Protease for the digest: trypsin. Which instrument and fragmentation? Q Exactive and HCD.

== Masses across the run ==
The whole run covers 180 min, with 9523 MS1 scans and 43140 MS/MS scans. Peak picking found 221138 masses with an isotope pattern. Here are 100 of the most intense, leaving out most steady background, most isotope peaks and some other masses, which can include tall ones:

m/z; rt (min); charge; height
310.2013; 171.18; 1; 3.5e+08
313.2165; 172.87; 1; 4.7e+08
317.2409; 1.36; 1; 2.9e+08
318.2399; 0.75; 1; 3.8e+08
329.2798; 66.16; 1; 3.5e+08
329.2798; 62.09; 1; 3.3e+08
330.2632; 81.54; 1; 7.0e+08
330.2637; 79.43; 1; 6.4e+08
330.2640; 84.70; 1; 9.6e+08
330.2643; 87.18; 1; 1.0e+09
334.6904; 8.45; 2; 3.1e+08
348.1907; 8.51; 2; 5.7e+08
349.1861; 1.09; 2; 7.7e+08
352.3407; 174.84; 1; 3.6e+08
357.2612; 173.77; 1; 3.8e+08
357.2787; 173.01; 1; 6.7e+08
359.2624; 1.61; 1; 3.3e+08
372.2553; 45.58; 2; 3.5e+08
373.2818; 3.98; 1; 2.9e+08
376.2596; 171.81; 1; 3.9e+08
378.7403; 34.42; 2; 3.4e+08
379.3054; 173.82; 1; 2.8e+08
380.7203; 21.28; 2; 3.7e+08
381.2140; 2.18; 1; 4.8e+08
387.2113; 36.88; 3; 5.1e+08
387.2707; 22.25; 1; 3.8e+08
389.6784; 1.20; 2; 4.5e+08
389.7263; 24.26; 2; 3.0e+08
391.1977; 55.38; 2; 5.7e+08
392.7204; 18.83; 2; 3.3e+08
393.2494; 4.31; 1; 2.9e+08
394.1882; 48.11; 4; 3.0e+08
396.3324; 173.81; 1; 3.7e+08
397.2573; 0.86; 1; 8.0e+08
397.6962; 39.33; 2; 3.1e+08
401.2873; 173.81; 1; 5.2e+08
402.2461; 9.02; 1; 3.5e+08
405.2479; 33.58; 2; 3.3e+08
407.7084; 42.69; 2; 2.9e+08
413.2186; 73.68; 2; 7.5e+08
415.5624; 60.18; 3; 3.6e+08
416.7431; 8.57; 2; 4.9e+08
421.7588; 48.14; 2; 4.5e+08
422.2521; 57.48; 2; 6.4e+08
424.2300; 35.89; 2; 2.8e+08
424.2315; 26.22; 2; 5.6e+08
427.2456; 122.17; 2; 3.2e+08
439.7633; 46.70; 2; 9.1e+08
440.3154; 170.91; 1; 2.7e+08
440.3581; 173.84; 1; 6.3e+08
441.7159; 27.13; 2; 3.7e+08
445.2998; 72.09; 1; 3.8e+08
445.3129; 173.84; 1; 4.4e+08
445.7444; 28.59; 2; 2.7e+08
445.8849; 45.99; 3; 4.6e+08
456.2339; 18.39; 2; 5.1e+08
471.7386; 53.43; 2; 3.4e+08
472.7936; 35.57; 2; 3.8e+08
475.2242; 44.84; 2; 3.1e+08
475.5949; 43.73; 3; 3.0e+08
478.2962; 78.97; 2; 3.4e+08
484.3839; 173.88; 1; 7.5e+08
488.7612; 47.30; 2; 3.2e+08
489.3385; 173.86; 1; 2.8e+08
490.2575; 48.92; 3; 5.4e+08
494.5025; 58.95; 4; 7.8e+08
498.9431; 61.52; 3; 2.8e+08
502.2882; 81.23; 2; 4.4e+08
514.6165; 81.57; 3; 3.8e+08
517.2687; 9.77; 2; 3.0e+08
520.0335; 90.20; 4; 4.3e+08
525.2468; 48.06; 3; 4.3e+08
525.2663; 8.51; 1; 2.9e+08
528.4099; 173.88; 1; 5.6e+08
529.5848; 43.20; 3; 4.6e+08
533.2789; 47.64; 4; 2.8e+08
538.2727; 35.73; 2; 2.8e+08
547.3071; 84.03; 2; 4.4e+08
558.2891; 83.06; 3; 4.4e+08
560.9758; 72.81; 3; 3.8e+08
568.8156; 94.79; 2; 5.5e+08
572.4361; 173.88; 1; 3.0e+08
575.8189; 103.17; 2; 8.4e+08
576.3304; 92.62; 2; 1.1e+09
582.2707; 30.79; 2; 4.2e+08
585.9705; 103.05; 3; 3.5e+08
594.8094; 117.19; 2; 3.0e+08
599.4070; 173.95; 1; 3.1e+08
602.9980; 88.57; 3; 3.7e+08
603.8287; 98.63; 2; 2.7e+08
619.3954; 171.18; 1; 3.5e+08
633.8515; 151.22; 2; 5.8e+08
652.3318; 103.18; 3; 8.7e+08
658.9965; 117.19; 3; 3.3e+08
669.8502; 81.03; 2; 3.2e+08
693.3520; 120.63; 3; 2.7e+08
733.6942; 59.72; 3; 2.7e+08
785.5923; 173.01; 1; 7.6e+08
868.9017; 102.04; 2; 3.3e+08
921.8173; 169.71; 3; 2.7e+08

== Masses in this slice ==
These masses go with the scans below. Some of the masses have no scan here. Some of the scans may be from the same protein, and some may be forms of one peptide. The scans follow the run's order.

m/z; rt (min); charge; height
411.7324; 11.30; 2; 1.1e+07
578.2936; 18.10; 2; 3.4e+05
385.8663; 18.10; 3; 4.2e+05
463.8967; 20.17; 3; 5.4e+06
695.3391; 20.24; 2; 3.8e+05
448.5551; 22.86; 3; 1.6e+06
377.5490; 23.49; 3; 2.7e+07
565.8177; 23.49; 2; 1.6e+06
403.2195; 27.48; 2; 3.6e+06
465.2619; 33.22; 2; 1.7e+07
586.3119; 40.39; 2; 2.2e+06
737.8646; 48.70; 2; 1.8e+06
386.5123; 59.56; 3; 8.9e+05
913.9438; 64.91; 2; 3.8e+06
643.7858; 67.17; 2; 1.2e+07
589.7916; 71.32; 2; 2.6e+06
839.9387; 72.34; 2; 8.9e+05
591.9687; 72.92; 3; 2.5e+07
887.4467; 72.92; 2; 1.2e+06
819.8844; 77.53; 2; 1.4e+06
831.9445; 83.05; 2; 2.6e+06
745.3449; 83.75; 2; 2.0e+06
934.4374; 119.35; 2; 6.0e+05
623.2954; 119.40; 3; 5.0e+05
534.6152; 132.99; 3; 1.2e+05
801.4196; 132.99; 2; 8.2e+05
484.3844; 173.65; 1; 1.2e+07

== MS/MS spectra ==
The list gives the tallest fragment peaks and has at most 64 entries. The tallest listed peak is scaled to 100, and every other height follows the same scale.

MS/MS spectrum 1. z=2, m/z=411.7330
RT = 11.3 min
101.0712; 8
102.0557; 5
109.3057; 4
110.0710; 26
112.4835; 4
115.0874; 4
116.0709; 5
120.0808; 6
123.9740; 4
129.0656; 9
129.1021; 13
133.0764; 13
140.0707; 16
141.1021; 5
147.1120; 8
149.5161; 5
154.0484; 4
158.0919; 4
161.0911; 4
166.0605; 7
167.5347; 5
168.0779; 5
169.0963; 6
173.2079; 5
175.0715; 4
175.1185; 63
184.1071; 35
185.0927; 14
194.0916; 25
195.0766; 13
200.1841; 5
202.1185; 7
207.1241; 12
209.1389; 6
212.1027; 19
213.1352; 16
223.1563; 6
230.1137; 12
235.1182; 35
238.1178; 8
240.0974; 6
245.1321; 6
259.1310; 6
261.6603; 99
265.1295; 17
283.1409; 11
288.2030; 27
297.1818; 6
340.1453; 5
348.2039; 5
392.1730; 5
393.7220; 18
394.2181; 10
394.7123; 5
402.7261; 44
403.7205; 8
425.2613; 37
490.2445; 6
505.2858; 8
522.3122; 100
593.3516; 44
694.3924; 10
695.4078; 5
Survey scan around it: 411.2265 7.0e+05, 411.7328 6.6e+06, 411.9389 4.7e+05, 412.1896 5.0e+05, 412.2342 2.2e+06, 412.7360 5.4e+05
Top candidate: QTAPHIR (99%)
Fragment assignments:
mz,ion
175.1185,y1
288.2030,y2
425.2613,y3
522.3122,y4
261.6603,y4 2+
593.3516,y5
297.1818,y5 2+
694.3924,y6
230.1137,b2
158.0919,y1-NH3
505.2858,y4-NH3
212.1027,b2-H2O
283.1409,b3-H2O
259.1310,b5-H2O 2+
101.0712,a1
202.1185,a2
402.7261,prec-H2O 2+
141.1021,int AP-CO
169.0963,int AP
207.1241,int PH-CO
235.1182,int PH
348.2039,int PHI
110.0710,immonium H

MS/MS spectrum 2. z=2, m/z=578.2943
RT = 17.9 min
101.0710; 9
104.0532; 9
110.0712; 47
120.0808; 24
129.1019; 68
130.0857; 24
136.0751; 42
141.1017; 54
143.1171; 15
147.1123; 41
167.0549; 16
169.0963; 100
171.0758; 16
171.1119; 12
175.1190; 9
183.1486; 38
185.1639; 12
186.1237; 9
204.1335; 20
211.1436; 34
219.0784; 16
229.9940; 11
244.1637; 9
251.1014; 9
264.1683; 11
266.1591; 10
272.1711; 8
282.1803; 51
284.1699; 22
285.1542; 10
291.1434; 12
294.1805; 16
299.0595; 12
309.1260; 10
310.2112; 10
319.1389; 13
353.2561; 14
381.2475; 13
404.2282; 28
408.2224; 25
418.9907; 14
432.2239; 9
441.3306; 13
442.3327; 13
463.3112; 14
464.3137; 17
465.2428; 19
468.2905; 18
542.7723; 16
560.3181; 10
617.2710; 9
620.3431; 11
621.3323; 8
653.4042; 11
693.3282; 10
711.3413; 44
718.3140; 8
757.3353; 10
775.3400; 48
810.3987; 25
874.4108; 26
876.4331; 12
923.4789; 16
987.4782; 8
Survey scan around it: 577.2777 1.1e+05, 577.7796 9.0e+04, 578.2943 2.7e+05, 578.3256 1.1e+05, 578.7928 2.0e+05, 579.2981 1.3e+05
Top candidate: APLVGTGM(+15.99)EHK (99%)
Fragment assignments:
mz,ion
147.1123,y1
284.1699,y2
617.2710,y5
718.3140,y6
775.3400,y7
874.4108,y8
987.4782,y9
542.7723,y10 2+
169.0963,b2
282.1803,b3
381.2475,b4
129.1019,y1-H2O
130.0857,y1-NH3
266.1591,y2-H2O
711.3413,y7-CH4SO
757.3353,y7-H2O
264.1683,b3-H2O
141.1017,a2
353.2561,a4
310.2112,int PLV
104.0532,immonium M
110.0712,immonium H

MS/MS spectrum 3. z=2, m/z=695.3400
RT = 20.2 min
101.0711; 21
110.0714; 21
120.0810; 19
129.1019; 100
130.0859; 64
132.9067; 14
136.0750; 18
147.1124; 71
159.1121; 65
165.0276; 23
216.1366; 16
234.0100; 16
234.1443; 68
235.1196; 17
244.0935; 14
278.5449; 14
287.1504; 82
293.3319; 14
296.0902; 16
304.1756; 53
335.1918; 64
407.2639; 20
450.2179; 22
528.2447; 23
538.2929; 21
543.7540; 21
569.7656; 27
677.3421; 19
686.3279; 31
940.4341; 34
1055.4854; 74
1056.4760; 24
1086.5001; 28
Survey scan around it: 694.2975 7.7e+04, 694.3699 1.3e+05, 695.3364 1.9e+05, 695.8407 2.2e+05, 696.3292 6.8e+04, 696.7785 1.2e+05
Top candidate: FRPHSLSDDTSK (99%)
Fragment assignments:
mz,ion
147.1124,y1
234.1443,y2
335.1918,y3
450.2179,y4
1086.5001,y10
543.7540,y10 2+
304.1756,b2
1055.4854,b9
528.2447,b9 2+
129.1019,y1-H2O
130.0859,y1-NH3
216.1366,y2-H2O
287.1504,b2-NH3
569.7656,b10-H2O 2+
686.3279,prec-H2O 2+
235.1196,int PH
110.0714,immonium H
120.0810,immonium F

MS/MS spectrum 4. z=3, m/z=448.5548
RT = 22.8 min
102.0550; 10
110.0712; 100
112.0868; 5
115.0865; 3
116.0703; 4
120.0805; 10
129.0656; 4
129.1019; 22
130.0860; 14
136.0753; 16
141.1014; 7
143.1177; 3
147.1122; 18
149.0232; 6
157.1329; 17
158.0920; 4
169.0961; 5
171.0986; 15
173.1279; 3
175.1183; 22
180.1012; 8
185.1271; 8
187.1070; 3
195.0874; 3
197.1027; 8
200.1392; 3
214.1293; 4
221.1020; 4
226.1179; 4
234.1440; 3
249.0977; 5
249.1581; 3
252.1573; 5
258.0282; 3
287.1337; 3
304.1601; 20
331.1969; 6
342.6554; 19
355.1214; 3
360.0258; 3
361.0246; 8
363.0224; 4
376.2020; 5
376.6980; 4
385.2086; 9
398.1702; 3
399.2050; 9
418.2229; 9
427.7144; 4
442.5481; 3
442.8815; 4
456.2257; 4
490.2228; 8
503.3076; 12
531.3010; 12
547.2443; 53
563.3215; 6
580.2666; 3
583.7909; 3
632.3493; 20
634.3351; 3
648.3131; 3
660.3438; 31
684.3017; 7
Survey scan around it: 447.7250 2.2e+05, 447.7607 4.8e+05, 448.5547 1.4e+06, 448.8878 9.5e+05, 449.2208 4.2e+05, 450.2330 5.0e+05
Top candidate: GRFGLEHGGEER (99%)
Fragment assignments:
mz,ion
175.1183,y1
304.1601,y2
490.2228,y4
547.2443,y5
684.3017,y6
342.6554,y6 2+
214.1293,b2
531.3010,b5
660.3438,b6
399.2050,b7 2+
427.7144,b8 2+
456.2257,b9 2+
158.0920,y1-NH3
287.1337,y2-NH3
398.1702,y7-H2O 2+
197.1027,b2-NH3
503.3076,a5
632.3493,a6
442.5481,prec-H2O 3+
195.0874,int HG
102.0550,immonium E
110.0712,immonium H
112.0868,immonium R-NH3
120.0805,immonium F
442.8815,prec-H2O 3+ isotope

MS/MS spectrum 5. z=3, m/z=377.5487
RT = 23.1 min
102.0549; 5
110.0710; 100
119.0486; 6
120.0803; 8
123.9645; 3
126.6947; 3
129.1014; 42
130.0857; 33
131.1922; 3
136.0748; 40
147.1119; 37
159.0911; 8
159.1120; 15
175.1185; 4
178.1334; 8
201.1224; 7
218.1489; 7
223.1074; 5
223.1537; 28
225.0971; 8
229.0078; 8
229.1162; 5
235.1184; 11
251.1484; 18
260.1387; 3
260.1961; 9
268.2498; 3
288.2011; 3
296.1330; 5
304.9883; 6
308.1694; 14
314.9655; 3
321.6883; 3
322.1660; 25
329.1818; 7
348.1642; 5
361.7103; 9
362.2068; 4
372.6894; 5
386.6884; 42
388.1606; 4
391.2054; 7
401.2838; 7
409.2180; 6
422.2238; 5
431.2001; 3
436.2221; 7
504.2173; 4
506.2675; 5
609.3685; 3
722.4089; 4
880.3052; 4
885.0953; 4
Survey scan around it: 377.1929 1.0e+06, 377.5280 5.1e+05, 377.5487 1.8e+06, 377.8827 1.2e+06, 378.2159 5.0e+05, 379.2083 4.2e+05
Top candidate: HIGTPHEVLK (99%)
Fragment assignments:
mz,ion
147.1119,y1
260.1961,y2
722.4089,y6
361.7103,y6 2+
251.1484,b2
308.1694,b3
409.2180,b4
506.2675,b5
322.1660,b6 2+
386.6884,b7 2+
436.2221,b8 2+
129.1014,y1-H2O
130.0857,y1-NH3
391.2054,b4-H2O
223.1537,a2
201.1224,int EV-CO
229.1162,int EV
235.1184,int PH
102.0549,immonium E
110.0710,immonium H

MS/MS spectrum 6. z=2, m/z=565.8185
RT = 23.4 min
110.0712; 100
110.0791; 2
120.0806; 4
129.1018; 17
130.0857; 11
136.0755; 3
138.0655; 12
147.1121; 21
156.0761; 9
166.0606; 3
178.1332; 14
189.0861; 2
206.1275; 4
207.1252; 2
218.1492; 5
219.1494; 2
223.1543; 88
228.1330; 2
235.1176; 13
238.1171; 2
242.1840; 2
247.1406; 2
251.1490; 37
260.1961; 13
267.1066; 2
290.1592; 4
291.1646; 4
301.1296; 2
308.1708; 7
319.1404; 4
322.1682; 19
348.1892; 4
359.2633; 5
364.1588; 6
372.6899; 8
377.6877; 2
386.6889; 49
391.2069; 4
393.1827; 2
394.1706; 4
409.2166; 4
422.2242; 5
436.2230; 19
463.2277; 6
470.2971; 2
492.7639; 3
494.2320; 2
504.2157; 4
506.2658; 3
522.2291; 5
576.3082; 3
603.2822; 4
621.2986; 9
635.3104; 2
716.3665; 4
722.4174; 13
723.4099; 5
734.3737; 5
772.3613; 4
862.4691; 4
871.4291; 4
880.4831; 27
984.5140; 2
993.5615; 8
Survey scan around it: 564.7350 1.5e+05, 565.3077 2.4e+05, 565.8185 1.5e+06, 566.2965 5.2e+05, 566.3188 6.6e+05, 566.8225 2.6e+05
The same neutral mass as scan 5, in a different charge state and at about the same time. Shared peaks include that scan's b4, b5, b6 2+, b7 2+, b8 2+, y1, y2 and y6.
Top candidate: HIGTPHEVLK (99%)
Fragment assignments:
mz,ion
147.1121,y1
260.1961,y2
359.2633,y3
722.4174,y6
880.4831,y8
993.5615,y9
251.1490,b2
308.1708,b3
409.2166,b4
506.2658,b5
322.1682,b6 2+
772.3613,b7
386.6889,b7 2+
871.4291,b8
436.2230,b8 2+
984.5140,b9
492.7639,b9 2+
129.1018,y1-H2O
130.0857,y1-NH3
242.1840,y2-H2O
470.2971,y4-H2O
862.4691,y8-H2O
290.1592,b3-H2O
391.2069,b4-H2O
377.6877,b7-H2O 2+
223.1543,a2
235.1176,int PH
267.1066,int HE
364.1588,int PHE
393.1827,int GTPH
463.2277,int PHEV
576.3082,int PHEVL
110.0712,immonium H

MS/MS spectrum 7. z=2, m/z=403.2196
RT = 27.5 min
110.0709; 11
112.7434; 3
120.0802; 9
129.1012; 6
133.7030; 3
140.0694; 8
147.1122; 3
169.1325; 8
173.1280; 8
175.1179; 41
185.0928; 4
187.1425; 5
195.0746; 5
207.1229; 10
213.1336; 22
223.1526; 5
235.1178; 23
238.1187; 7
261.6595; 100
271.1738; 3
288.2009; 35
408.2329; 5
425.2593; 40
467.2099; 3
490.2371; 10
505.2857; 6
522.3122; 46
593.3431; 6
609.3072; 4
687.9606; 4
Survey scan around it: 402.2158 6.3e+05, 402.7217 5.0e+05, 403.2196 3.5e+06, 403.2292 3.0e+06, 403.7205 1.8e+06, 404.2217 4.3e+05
Relative to scan 1, the neutral mass is about 17.03 Da lighter. The peaks in common include that scan's y1, y2, y3, y4, y4 2+ and y5.
Top candidate: (-17.03)-QTAPHIR (99%)
Fragment assignments:
mz,ion
175.1179,y1
288.2009,y2
425.2593,y3
522.3122,y4
261.6595,y4 2+
593.3431,y5
271.1738,y2-NH3
408.2329,y3-NH3
505.2857,y4-NH3
195.0746,b2-H2O
185.0928,a2
207.1229,int PH-CO
235.1178,int PH
110.0709,immonium H

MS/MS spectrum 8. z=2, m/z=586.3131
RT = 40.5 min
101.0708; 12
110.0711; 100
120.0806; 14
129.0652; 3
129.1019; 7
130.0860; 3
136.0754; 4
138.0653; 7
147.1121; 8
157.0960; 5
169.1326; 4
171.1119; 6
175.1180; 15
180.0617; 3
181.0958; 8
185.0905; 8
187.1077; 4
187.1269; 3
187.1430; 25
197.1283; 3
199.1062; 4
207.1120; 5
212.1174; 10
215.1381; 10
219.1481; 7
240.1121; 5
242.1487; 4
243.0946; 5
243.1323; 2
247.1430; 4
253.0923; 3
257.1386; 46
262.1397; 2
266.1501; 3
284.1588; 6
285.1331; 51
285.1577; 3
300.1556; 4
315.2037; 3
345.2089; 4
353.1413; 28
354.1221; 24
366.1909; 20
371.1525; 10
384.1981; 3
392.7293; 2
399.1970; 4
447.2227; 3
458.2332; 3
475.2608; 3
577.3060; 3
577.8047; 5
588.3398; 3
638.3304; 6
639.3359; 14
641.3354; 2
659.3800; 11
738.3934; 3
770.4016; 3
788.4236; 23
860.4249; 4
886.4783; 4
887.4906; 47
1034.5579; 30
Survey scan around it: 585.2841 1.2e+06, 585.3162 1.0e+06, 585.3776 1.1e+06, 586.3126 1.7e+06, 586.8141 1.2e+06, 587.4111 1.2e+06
Top candidate: HFVEAIQTAR (99%)
Fragment assignments:
mz,ion
175.1180,y1
475.2608,y4
588.3398,y5
659.3800,y6
788.4236,y7
887.4906,y8
1034.5579,y9
285.1331,b2
384.1981,b3
458.2332,y4-NH3
366.1909,b3-H2O
257.1386,a2
577.3060,prec-H2O 2+
219.1481,int FV-CO
242.1487,int IQ
247.1430,int FV
300.1556,int VEA
447.2227,int FVEA
101.0708,immonium Q
110.0711,immonium H
120.0806,immonium F

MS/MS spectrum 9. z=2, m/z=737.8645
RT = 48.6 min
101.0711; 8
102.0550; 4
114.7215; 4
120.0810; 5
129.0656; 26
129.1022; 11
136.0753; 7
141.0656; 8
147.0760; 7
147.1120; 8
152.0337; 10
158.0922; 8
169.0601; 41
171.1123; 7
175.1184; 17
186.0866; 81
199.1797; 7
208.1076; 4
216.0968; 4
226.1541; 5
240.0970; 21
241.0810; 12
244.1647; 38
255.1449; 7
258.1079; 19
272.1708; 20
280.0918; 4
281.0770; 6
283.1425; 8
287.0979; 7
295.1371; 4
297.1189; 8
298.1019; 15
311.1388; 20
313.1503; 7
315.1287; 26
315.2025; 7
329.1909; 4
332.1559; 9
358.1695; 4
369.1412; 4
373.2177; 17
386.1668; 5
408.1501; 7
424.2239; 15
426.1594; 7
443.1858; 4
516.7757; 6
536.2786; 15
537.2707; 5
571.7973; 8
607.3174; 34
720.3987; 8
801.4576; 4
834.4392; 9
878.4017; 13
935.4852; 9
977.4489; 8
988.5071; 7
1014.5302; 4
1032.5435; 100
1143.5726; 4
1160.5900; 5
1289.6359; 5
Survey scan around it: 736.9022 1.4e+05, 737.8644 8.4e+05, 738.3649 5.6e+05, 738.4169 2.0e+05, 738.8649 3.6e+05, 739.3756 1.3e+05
Top candidate: GQEQPTNIAYTPR (99%)
Fragment assignments:
mz,ion
175.1184,y1
272.1708,y2
373.2177,y3
536.2786,y4
607.3174,y5
720.3987,y6
834.4392,y7
935.4852,y8
1032.5435,y9
516.7757,y9 2+
1160.5900,y10
1289.6359,y11
186.0866,b2
315.1287,b3
443.1858,b4
255.1449,y2-NH3
1014.5302,y9-H2O
1143.5726,y10-NH3
571.7973,y10-H2O 2+
169.0601,b2-NH3
297.1189,b3-H2O
298.1019,b3-NH3
426.1594,b4-NH3
158.0922,a2
216.0968,int TN
240.0970,int QE-H2O
258.1079,int QE
295.1371,int PTN-H2O
313.1503,int PTN
386.1668,int QEQ
101.0711,immonium Q
102.0550,immonium E
136.0753,immonium Y

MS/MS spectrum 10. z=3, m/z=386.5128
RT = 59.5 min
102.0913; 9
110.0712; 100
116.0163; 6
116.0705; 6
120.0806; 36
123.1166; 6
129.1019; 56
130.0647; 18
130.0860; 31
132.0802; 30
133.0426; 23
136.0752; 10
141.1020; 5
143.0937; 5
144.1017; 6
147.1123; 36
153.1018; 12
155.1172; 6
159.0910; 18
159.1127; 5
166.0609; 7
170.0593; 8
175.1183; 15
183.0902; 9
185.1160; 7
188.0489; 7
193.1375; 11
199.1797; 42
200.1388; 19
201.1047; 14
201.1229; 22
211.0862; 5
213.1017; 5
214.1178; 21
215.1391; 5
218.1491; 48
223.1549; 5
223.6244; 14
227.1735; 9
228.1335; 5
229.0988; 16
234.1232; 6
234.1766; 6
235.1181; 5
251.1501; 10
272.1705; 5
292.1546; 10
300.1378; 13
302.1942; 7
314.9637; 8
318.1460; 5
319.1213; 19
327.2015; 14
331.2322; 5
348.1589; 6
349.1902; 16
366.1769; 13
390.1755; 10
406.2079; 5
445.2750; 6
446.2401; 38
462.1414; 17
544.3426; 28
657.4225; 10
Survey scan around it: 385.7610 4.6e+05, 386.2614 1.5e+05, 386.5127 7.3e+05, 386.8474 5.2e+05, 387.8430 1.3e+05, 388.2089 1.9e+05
Top candidate: C(+57.02)WDLHPMAK (99%)
Fragment assignments:
mz,ion
147.1123,y1
218.1491,y2
349.1902,y3
446.2401,y4
223.6244,y4 2+
292.1546,y5 2+
406.2079,y7 2+
462.1414,b3
129.1019,y1-H2O
130.0860,y1-NH3
200.1388,y2-H2O
201.1229,y2-NH3
133.0426,a1
319.1213,a2
201.1047,int PM-CO
223.1549,int LH-CO
229.0988,int PM
235.1181,int HP
251.1501,int LH
300.1378,int PMA
366.1769,int DLH
110.0712,immonium H
159.0910,immonium W

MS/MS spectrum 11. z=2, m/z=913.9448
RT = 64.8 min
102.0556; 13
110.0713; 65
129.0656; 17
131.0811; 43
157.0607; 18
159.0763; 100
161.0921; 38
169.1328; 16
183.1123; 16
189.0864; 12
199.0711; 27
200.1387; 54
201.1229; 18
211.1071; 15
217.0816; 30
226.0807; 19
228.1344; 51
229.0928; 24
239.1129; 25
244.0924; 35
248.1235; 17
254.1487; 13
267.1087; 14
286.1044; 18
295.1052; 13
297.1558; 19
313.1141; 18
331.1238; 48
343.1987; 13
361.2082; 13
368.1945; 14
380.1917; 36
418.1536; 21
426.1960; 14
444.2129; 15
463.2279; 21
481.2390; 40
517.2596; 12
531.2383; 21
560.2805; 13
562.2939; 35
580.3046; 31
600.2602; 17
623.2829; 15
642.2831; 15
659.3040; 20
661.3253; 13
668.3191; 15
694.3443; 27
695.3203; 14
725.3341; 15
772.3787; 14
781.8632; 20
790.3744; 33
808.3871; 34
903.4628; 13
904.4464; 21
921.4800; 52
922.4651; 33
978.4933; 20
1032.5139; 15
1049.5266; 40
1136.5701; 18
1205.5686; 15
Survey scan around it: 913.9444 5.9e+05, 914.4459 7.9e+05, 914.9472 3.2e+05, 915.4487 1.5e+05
Top candidate: LEHTVNNLGASSENLSAA (99%)
Fragment assignments:
mz,ion
161.0921,y2
248.1235,y3
361.2082,y4
380.1917,b3
481.2390,b4
580.3046,b5
694.3443,b6
808.3871,b7
921.4800,b8
978.4933,b9
1049.5266,b10
1136.5701,b11
790.3744,b15 2+
343.1987,y4-H2O
463.2279,b4-H2O
562.2939,b5-H2O
903.4628,b8-H2O
904.4464,b8-NH3
1032.5139,b10-NH3
560.2805,b11-NH3 2+
1205.5686,b12-H2O
668.3191,b13-NH3 2+
725.3341,b14-NH3 2+
781.8632,b15-NH3 2+
129.0656,int GA
131.0811,int AS-CO
159.0763,int AS
183.1123,int TV-H2O
189.0864,int SE-CO
199.0711,int SE-H2O
200.1387,int NL-CO
201.1229,int TV
217.0816,int SE
226.0807,int EN-H2O
228.1344,int NL
229.0928,int NN
239.1129,int HT
244.0924,int EN
267.1087,int EH
313.1141,int SEN-H2O
331.1238,int SEN
418.1536,int SSEN
102.0556,immonium E
110.0713,immonium H

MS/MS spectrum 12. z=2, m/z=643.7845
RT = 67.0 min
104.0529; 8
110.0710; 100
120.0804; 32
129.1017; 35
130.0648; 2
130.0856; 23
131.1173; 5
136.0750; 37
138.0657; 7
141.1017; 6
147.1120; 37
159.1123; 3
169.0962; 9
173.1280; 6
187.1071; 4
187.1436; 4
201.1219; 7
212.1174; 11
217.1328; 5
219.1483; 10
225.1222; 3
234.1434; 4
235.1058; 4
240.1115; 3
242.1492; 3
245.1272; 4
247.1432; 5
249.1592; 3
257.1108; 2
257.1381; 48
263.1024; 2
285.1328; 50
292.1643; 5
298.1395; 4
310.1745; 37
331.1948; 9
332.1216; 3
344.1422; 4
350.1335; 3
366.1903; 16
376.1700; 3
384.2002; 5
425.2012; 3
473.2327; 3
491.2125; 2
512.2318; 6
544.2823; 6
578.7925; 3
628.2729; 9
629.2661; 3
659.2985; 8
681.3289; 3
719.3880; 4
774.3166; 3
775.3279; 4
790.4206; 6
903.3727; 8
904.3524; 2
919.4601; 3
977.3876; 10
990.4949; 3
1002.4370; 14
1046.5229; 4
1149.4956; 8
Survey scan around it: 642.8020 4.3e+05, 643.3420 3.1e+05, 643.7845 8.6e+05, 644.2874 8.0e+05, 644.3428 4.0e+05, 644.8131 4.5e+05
Top candidate: HFVEDFSDYK (99%)
Fragment assignments:
mz,ion
147.1120,y1
310.1745,y2
425.2012,y3
512.2318,y4
659.2985,y5
774.3166,y6
903.3727,y7
1002.4370,y8
1149.4956,y9
285.1328,b2
384.2002,b3
628.2729,b5
775.3279,b6
977.3876,b8
129.1017,y1-H2O
130.0856,y1-NH3
292.1643,y2-H2O
366.1903,b3-H2O
257.1381,a2
219.1483,int FV-CO
235.1058,int FS
247.1432,int FV
263.1024,int DF
332.1216,int DFS-H2O
344.1422,int VED
350.1335,int DFS
491.2125,int FVED
110.0710,immonium H
120.0804,immonium F
136.0750,immonium Y

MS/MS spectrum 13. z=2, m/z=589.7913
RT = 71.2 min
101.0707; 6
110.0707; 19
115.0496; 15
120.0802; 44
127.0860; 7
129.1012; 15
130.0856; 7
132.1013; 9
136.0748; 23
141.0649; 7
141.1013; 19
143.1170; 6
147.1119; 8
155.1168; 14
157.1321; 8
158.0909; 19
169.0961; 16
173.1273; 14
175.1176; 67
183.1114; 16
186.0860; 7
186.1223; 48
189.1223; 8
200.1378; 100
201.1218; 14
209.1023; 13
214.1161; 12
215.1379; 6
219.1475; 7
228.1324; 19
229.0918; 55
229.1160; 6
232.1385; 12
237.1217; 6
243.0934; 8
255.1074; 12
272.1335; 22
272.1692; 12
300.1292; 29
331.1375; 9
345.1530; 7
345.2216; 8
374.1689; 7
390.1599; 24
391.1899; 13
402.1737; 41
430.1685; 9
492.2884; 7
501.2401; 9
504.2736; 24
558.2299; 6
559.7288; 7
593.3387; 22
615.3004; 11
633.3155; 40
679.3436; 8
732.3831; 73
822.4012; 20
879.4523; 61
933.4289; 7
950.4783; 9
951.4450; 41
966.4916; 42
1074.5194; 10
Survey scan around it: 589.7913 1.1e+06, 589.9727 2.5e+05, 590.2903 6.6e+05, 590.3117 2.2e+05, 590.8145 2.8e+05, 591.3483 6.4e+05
Top candidate: GGNAFVEITDR (99%)
Fragment assignments:
mz,ion
175.1176,y1
391.1899,y3
504.2736,y4
633.3155,y5
732.3831,y6
879.4523,y7
950.4783,y8
115.0496,b2
229.0918,b3
300.1292,b4
158.0909,y1-NH3
272.1335,y2-H2O
374.1689,y3-NH3
615.3004,y5-H2O
430.1685,b5-NH3
120.0802,immonium F

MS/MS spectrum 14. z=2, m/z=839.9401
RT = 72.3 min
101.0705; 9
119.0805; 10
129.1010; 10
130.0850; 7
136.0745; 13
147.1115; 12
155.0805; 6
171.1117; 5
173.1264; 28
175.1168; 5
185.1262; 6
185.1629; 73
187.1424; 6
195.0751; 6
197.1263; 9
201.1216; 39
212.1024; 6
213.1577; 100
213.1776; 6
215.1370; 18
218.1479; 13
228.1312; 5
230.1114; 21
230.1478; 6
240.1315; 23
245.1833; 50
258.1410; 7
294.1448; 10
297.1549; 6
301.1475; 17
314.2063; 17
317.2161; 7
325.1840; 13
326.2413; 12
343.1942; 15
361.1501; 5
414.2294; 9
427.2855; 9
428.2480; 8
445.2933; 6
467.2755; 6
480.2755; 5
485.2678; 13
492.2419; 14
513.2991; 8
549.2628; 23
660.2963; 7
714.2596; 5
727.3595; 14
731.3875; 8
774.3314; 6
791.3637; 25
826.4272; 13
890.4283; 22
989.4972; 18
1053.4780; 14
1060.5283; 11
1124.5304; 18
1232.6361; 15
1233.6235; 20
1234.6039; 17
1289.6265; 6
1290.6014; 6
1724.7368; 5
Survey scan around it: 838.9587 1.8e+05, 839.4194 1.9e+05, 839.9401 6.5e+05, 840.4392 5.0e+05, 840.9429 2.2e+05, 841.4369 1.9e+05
Top candidate: LVITQAYVNQGPTM(+15.99)K (99%)
Fragment assignments:
mz,ion
147.1115,y1
294.1448,y2
492.2419,y4
549.2628,y5
791.3637,y7
890.4283,y8
1053.4780,y9
1124.5304,y10
213.1577,b2
326.2413,b3
427.2855,b4
129.1010,y1-H2O
130.0850,y1-NH3
230.1478,y2-CH4SO
428.2480,y4-CH4SO
485.2678,y5-CH4SO
660.2963,y6-NH3
774.3314,y7-NH3
826.4272,y8-CH4SO
989.4972,y9-CH4SO
1060.5283,y10-CH4SO
1289.6265,y12-CH4SO
185.1629,a2
301.1475,int TQA
314.2063,int VIT
325.1840,int ITQ-H2O
343.1942,int ITQ
414.2294,int ITQA
101.0705,immonium Q
136.0745,immonium Y

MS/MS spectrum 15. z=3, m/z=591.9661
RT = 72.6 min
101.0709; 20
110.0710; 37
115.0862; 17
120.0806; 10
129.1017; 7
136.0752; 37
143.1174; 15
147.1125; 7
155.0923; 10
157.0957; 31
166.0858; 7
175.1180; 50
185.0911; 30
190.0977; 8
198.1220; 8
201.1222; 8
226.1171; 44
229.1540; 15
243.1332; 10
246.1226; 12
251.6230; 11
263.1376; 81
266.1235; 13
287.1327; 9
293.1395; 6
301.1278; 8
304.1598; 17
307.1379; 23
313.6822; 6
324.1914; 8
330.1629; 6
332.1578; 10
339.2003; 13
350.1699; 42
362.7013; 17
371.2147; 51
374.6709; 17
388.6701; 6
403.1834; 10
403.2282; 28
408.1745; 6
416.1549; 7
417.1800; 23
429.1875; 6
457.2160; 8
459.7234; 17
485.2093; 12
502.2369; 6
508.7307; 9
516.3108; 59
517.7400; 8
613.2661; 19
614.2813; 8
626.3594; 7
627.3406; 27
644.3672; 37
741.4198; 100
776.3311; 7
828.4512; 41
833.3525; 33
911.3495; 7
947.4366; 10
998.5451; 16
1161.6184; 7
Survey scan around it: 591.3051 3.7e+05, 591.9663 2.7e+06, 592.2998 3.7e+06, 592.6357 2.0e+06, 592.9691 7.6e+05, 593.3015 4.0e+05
Top candidate: PSYHQYGISPQLVER (99%)
Fragment assignments:
mz,ion
175.1180,y1
304.1598,y2
403.2282,y3
516.3108,y4
644.3672,y5
741.4198,y6
371.2147,y6 2+
828.4512,y7
1161.6184,y10
185.0911,b2
485.2093,b4
613.2661,b5
307.1379,b5 2+
776.3311,b6
388.6701,b6 2+
833.3525,b7
417.1800,b7 2+
287.1327,y2-NH3
626.3594,y5-H2O
627.3406,y5-NH3
313.6822,y5-H2O 2+
362.7013,y6-NH3 2+
408.1745,b7-H2O 2+
157.0957,a2
457.2160,a4
198.1220,int PQ-CO
201.1222,int IS
226.1171,int PQ
266.1235,int HQ
301.1278,int YH
339.2003,int PQL
429.1875,int YHQ
101.0709,immonium Q
110.0710,immonium H
136.0752,immonium Y

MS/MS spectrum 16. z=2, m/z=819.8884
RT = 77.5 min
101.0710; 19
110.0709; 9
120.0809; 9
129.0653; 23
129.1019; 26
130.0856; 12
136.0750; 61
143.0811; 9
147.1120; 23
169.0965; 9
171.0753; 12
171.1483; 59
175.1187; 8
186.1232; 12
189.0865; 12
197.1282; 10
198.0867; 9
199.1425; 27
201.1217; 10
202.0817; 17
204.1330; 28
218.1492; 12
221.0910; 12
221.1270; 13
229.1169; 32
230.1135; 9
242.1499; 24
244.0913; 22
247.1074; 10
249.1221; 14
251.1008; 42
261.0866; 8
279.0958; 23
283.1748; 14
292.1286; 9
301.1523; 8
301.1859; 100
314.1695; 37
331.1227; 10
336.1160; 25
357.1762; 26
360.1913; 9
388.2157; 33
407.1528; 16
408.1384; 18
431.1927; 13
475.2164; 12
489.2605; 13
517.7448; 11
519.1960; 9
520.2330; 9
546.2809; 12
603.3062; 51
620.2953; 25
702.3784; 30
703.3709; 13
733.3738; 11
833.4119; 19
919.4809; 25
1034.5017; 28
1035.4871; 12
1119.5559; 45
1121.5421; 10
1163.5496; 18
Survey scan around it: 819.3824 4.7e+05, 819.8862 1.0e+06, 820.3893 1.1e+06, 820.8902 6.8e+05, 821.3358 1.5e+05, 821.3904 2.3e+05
Top candidate: GALDYGTQMVGGTSPGK (99%)
Fragment assignments:
mz,ion
147.1120,y1
204.1330,y2
301.1859,y3
388.2157,y4
489.2605,y5
546.2809,y6
603.3062,y7
702.3784,y8
833.4119,y9
1119.5559,y12
129.0653,b2
242.1499,b3
357.1762,b4
520.2330,b5
129.1019,y1-H2O
130.0856,y1-NH3
186.1232,y2-H2O
283.1748,y3-H2O
101.0710,a2
171.0753,int TS-H2O
189.0865,int TS
201.1217,int LD-CO
221.0910,int YG
229.1169,int LD
230.1135,int TQ
251.1008,int DY-CO
279.0958,int DY
336.1160,int DYG
136.0750,immonium Y

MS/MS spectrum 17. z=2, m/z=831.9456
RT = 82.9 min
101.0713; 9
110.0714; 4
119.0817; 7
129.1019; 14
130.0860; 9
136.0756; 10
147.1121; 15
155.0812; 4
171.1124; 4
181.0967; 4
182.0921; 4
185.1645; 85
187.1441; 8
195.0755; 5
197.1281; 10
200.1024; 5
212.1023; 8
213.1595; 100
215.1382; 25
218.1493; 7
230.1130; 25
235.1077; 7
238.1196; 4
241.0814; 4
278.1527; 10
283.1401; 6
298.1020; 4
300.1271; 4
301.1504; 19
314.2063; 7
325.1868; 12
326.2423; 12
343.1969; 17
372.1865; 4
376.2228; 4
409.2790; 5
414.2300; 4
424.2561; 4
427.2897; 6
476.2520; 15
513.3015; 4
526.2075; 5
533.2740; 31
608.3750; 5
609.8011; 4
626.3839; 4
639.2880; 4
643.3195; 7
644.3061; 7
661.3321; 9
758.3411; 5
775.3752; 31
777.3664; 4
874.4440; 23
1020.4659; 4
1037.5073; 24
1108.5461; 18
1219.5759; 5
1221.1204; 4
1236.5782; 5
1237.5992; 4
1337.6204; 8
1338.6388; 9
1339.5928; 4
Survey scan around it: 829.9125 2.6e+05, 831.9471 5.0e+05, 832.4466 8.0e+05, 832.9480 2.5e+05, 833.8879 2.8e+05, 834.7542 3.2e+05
Compared with scan 14, the neutral mass is about 15.99 Da lighter. The peaks in common include that scan's b2, b3, b4 and y1. Moved by the same mass: scan 14's y2 to 278.1527, y4 to 476.2520, y5 to 533.2740, y7 to 775.3752, y8 to 874.4440.
Top candidate: LVITQAYVNQGPTMK (99%)
Fragment assignments:
mz,ion
147.1121,y1
278.1527,y2
476.2520,y4
533.2740,y5
661.3321,y6
775.3752,y7
874.4440,y8
1037.5073,y9
1108.5461,y10
213.1595,b2
326.2423,b3
427.2897,b4
626.3839,b6
129.1019,y1-H2O
130.0860,y1-NH3
643.3195,y6-H2O
644.3061,y6-NH3
758.3411,y7-NH3
1219.5759,y11-NH3
609.8011,y11-H2O 2+
409.2790,b4-H2O
608.3750,b6-H2O
185.1645,a2
155.0812,int GP
187.1441,int IT-CO
197.1281,int IT-H2O
200.1024,int QA
212.1023,int TQ-H2O
215.1382,int IT
230.1130,int TQ
235.1077,int AY
283.1401,int QGP
300.1271,int NQG
301.1504,int TQA
314.2063,int VIT
325.1868,int ITQ-H2O
343.1969,int ITQ
101.0713,immonium Q
136.0756,immonium Y

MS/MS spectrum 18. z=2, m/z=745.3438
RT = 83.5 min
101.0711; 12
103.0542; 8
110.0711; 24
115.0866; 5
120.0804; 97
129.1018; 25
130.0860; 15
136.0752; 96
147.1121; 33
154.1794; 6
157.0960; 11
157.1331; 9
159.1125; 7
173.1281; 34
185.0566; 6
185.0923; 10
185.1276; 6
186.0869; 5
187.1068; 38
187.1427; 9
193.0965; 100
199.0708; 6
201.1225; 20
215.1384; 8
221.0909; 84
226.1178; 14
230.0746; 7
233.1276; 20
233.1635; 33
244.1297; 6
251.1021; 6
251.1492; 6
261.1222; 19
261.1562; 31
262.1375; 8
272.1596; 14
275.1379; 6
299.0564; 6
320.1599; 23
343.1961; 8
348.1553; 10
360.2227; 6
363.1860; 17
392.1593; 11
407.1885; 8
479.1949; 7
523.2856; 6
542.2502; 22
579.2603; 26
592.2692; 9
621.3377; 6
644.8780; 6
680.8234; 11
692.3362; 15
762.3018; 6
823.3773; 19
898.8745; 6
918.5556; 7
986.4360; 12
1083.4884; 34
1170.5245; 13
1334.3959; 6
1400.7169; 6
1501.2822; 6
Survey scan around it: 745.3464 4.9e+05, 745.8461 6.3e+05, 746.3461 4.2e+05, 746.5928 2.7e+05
Top candidate: GYVSPYMITDTDK (99%)
Fragment assignments:
mz,ion
147.1121,y1
262.1375,y2
363.1860,y3
579.2603,y5
692.3362,y6
823.3773,y7
986.4360,y8
1083.4884,y9
542.2502,y9 2+
1170.5245,y10
221.0909,b2
320.1599,b3
407.1885,b4
129.1018,y1-H2O
130.0860,y1-NH3
244.1297,y2-H2O
193.0965,a2
157.0960,int SP-CO
159.1125,int VS-CO
185.0923,int SP
187.1068,int VS
187.1427,int IT-CO
215.1384,int IT
233.1276,int PY-CO
261.1222,int PY
348.1553,int SPY
392.1593,int PYM
479.1949,int SPYM
136.0752,immonium Y

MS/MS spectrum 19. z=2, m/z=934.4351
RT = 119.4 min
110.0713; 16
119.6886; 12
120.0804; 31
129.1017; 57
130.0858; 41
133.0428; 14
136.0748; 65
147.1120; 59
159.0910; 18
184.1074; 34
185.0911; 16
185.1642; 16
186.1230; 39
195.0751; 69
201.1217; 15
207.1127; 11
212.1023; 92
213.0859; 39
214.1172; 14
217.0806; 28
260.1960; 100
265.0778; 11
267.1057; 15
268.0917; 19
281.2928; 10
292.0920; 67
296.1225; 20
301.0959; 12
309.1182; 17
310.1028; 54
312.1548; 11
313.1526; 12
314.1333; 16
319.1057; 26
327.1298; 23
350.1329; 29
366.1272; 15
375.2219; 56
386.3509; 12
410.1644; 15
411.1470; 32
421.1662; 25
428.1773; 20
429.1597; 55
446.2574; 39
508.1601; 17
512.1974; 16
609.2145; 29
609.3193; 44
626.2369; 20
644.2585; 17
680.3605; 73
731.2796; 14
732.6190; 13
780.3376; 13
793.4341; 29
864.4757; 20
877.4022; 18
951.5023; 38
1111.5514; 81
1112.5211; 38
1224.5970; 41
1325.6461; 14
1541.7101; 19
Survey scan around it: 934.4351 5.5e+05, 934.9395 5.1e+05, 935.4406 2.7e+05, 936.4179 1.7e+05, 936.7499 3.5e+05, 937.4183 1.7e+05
Top candidate: NPDTDTIC(+57.02)SAIAYADLK (99%)
Fragment assignments:
mz,ion
147.1120,y1
260.1960,y2
375.2219,y3
446.2574,y4
609.3193,y5
680.3605,y6
793.4341,y7
864.4757,y8
951.5023,y9
1111.5514,y10
1325.6461,y12
877.4022,y16 2+
212.1023,b2
327.1298,b3
428.1773,b4
644.2585,b6
129.1017,y1-H2O
130.0858,y1-NH3
195.0751,b2-NH3
309.1182,b3-H2O
310.1028,b3-NH3
410.1644,b4-H2O
411.1470,b4-NH3
626.2369,b6-H2O
184.1074,a2
185.0911,int PD-CO
213.0859,int PD
217.0806,int DT
296.1225,int PDT-H2O
301.0959,int C(+57.02)SA-H2O
314.1333,int PDT
319.1057,int C(+57.02)SA
350.1329,int YAD
421.1662,int AYAD
429.1597,int PDTD
133.0428,immonium C(cam)
136.0748,immonium Y

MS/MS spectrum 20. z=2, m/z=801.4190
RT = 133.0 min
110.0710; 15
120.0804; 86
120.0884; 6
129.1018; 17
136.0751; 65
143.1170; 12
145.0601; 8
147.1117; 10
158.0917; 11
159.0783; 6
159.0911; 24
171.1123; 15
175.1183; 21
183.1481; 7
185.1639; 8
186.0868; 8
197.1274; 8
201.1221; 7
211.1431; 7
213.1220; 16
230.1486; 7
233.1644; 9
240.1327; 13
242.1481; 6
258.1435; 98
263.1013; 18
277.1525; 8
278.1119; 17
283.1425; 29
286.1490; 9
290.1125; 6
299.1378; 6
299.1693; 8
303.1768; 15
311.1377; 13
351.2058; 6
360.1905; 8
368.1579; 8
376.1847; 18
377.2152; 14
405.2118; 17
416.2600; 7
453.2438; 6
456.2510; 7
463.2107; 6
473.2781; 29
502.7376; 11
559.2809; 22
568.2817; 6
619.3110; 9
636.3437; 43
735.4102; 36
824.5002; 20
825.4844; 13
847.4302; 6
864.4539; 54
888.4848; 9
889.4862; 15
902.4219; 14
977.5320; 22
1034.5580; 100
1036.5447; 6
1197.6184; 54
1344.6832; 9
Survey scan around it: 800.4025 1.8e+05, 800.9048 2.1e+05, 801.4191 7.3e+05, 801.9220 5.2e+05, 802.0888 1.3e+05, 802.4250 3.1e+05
Top candidate: SGLFYGLEVYGIQR (99%)
Fragment assignments:
mz,ion
175.1183,y1
303.1768,y2
416.2600,y3
473.2781,y4
636.3437,y5
735.4102,y6
864.4539,y7
977.5320,y8
1034.5580,y9
1197.6184,y10
1344.6832,y11
145.0601,b2
258.1435,b3
405.2118,b4
158.0917,y1-NH3
286.1490,y2-NH3
456.2510,y4-NH3
619.3110,y5-NH3
847.4302,y7-NH3
240.1327,b3-H2O
230.1486,a3
377.2152,a4
143.1170,int GL-CO
171.1123,int GL
242.1481,int IQ
283.1425,int FY-CO
299.1693,int GIQ
311.1377,int FY
368.1579,int FYG
120.0804,immonium F
136.0751,immonium Y

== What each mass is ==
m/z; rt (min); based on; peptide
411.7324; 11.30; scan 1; QTAPHIR
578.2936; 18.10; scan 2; APLVGTGM(+15.99)EHK
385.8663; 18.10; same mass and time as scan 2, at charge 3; APLVGTGM(+15.99)EHK
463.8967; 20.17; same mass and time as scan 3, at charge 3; FRPHSLSDDTSK
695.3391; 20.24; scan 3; FRPHSLSDDTSK
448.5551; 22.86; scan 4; GRFGLEHGGEER
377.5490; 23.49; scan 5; HIGTPHEVLK
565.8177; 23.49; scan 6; HIGTPHEVLK
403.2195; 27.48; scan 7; (-17.03)-QTAPHIR
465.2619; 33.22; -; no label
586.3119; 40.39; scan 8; HFVEAIQTAR
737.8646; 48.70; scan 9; GQEQPTNIAYTPR
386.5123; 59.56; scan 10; C(+57.02)WDLHPMAK
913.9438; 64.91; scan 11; LEHTVNNLGASSENLSAA
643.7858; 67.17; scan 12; HFVEDFSDYK
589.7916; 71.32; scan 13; GGNAFVEITDR
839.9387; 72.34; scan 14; LVITQAYVNQGPTM(+15.99)K
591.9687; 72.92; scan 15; PSYHQYGISPQLVER
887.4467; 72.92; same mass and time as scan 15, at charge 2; PSYHQYGISPQLVER
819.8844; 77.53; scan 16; GALDYGTQMVGGTSPGK
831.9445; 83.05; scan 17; LVITQAYVNQGPTMK
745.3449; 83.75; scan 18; GYVSPYMITDTDK
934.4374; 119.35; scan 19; NPDTDTIC(+57.02)SAIAYADLK
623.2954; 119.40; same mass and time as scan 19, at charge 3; NPDTDTIC(+57.02)SAIAYADLK
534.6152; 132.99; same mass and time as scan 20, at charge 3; SGLFYGLEVYGIQR
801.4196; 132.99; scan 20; SGLFYGLEVYGIQR
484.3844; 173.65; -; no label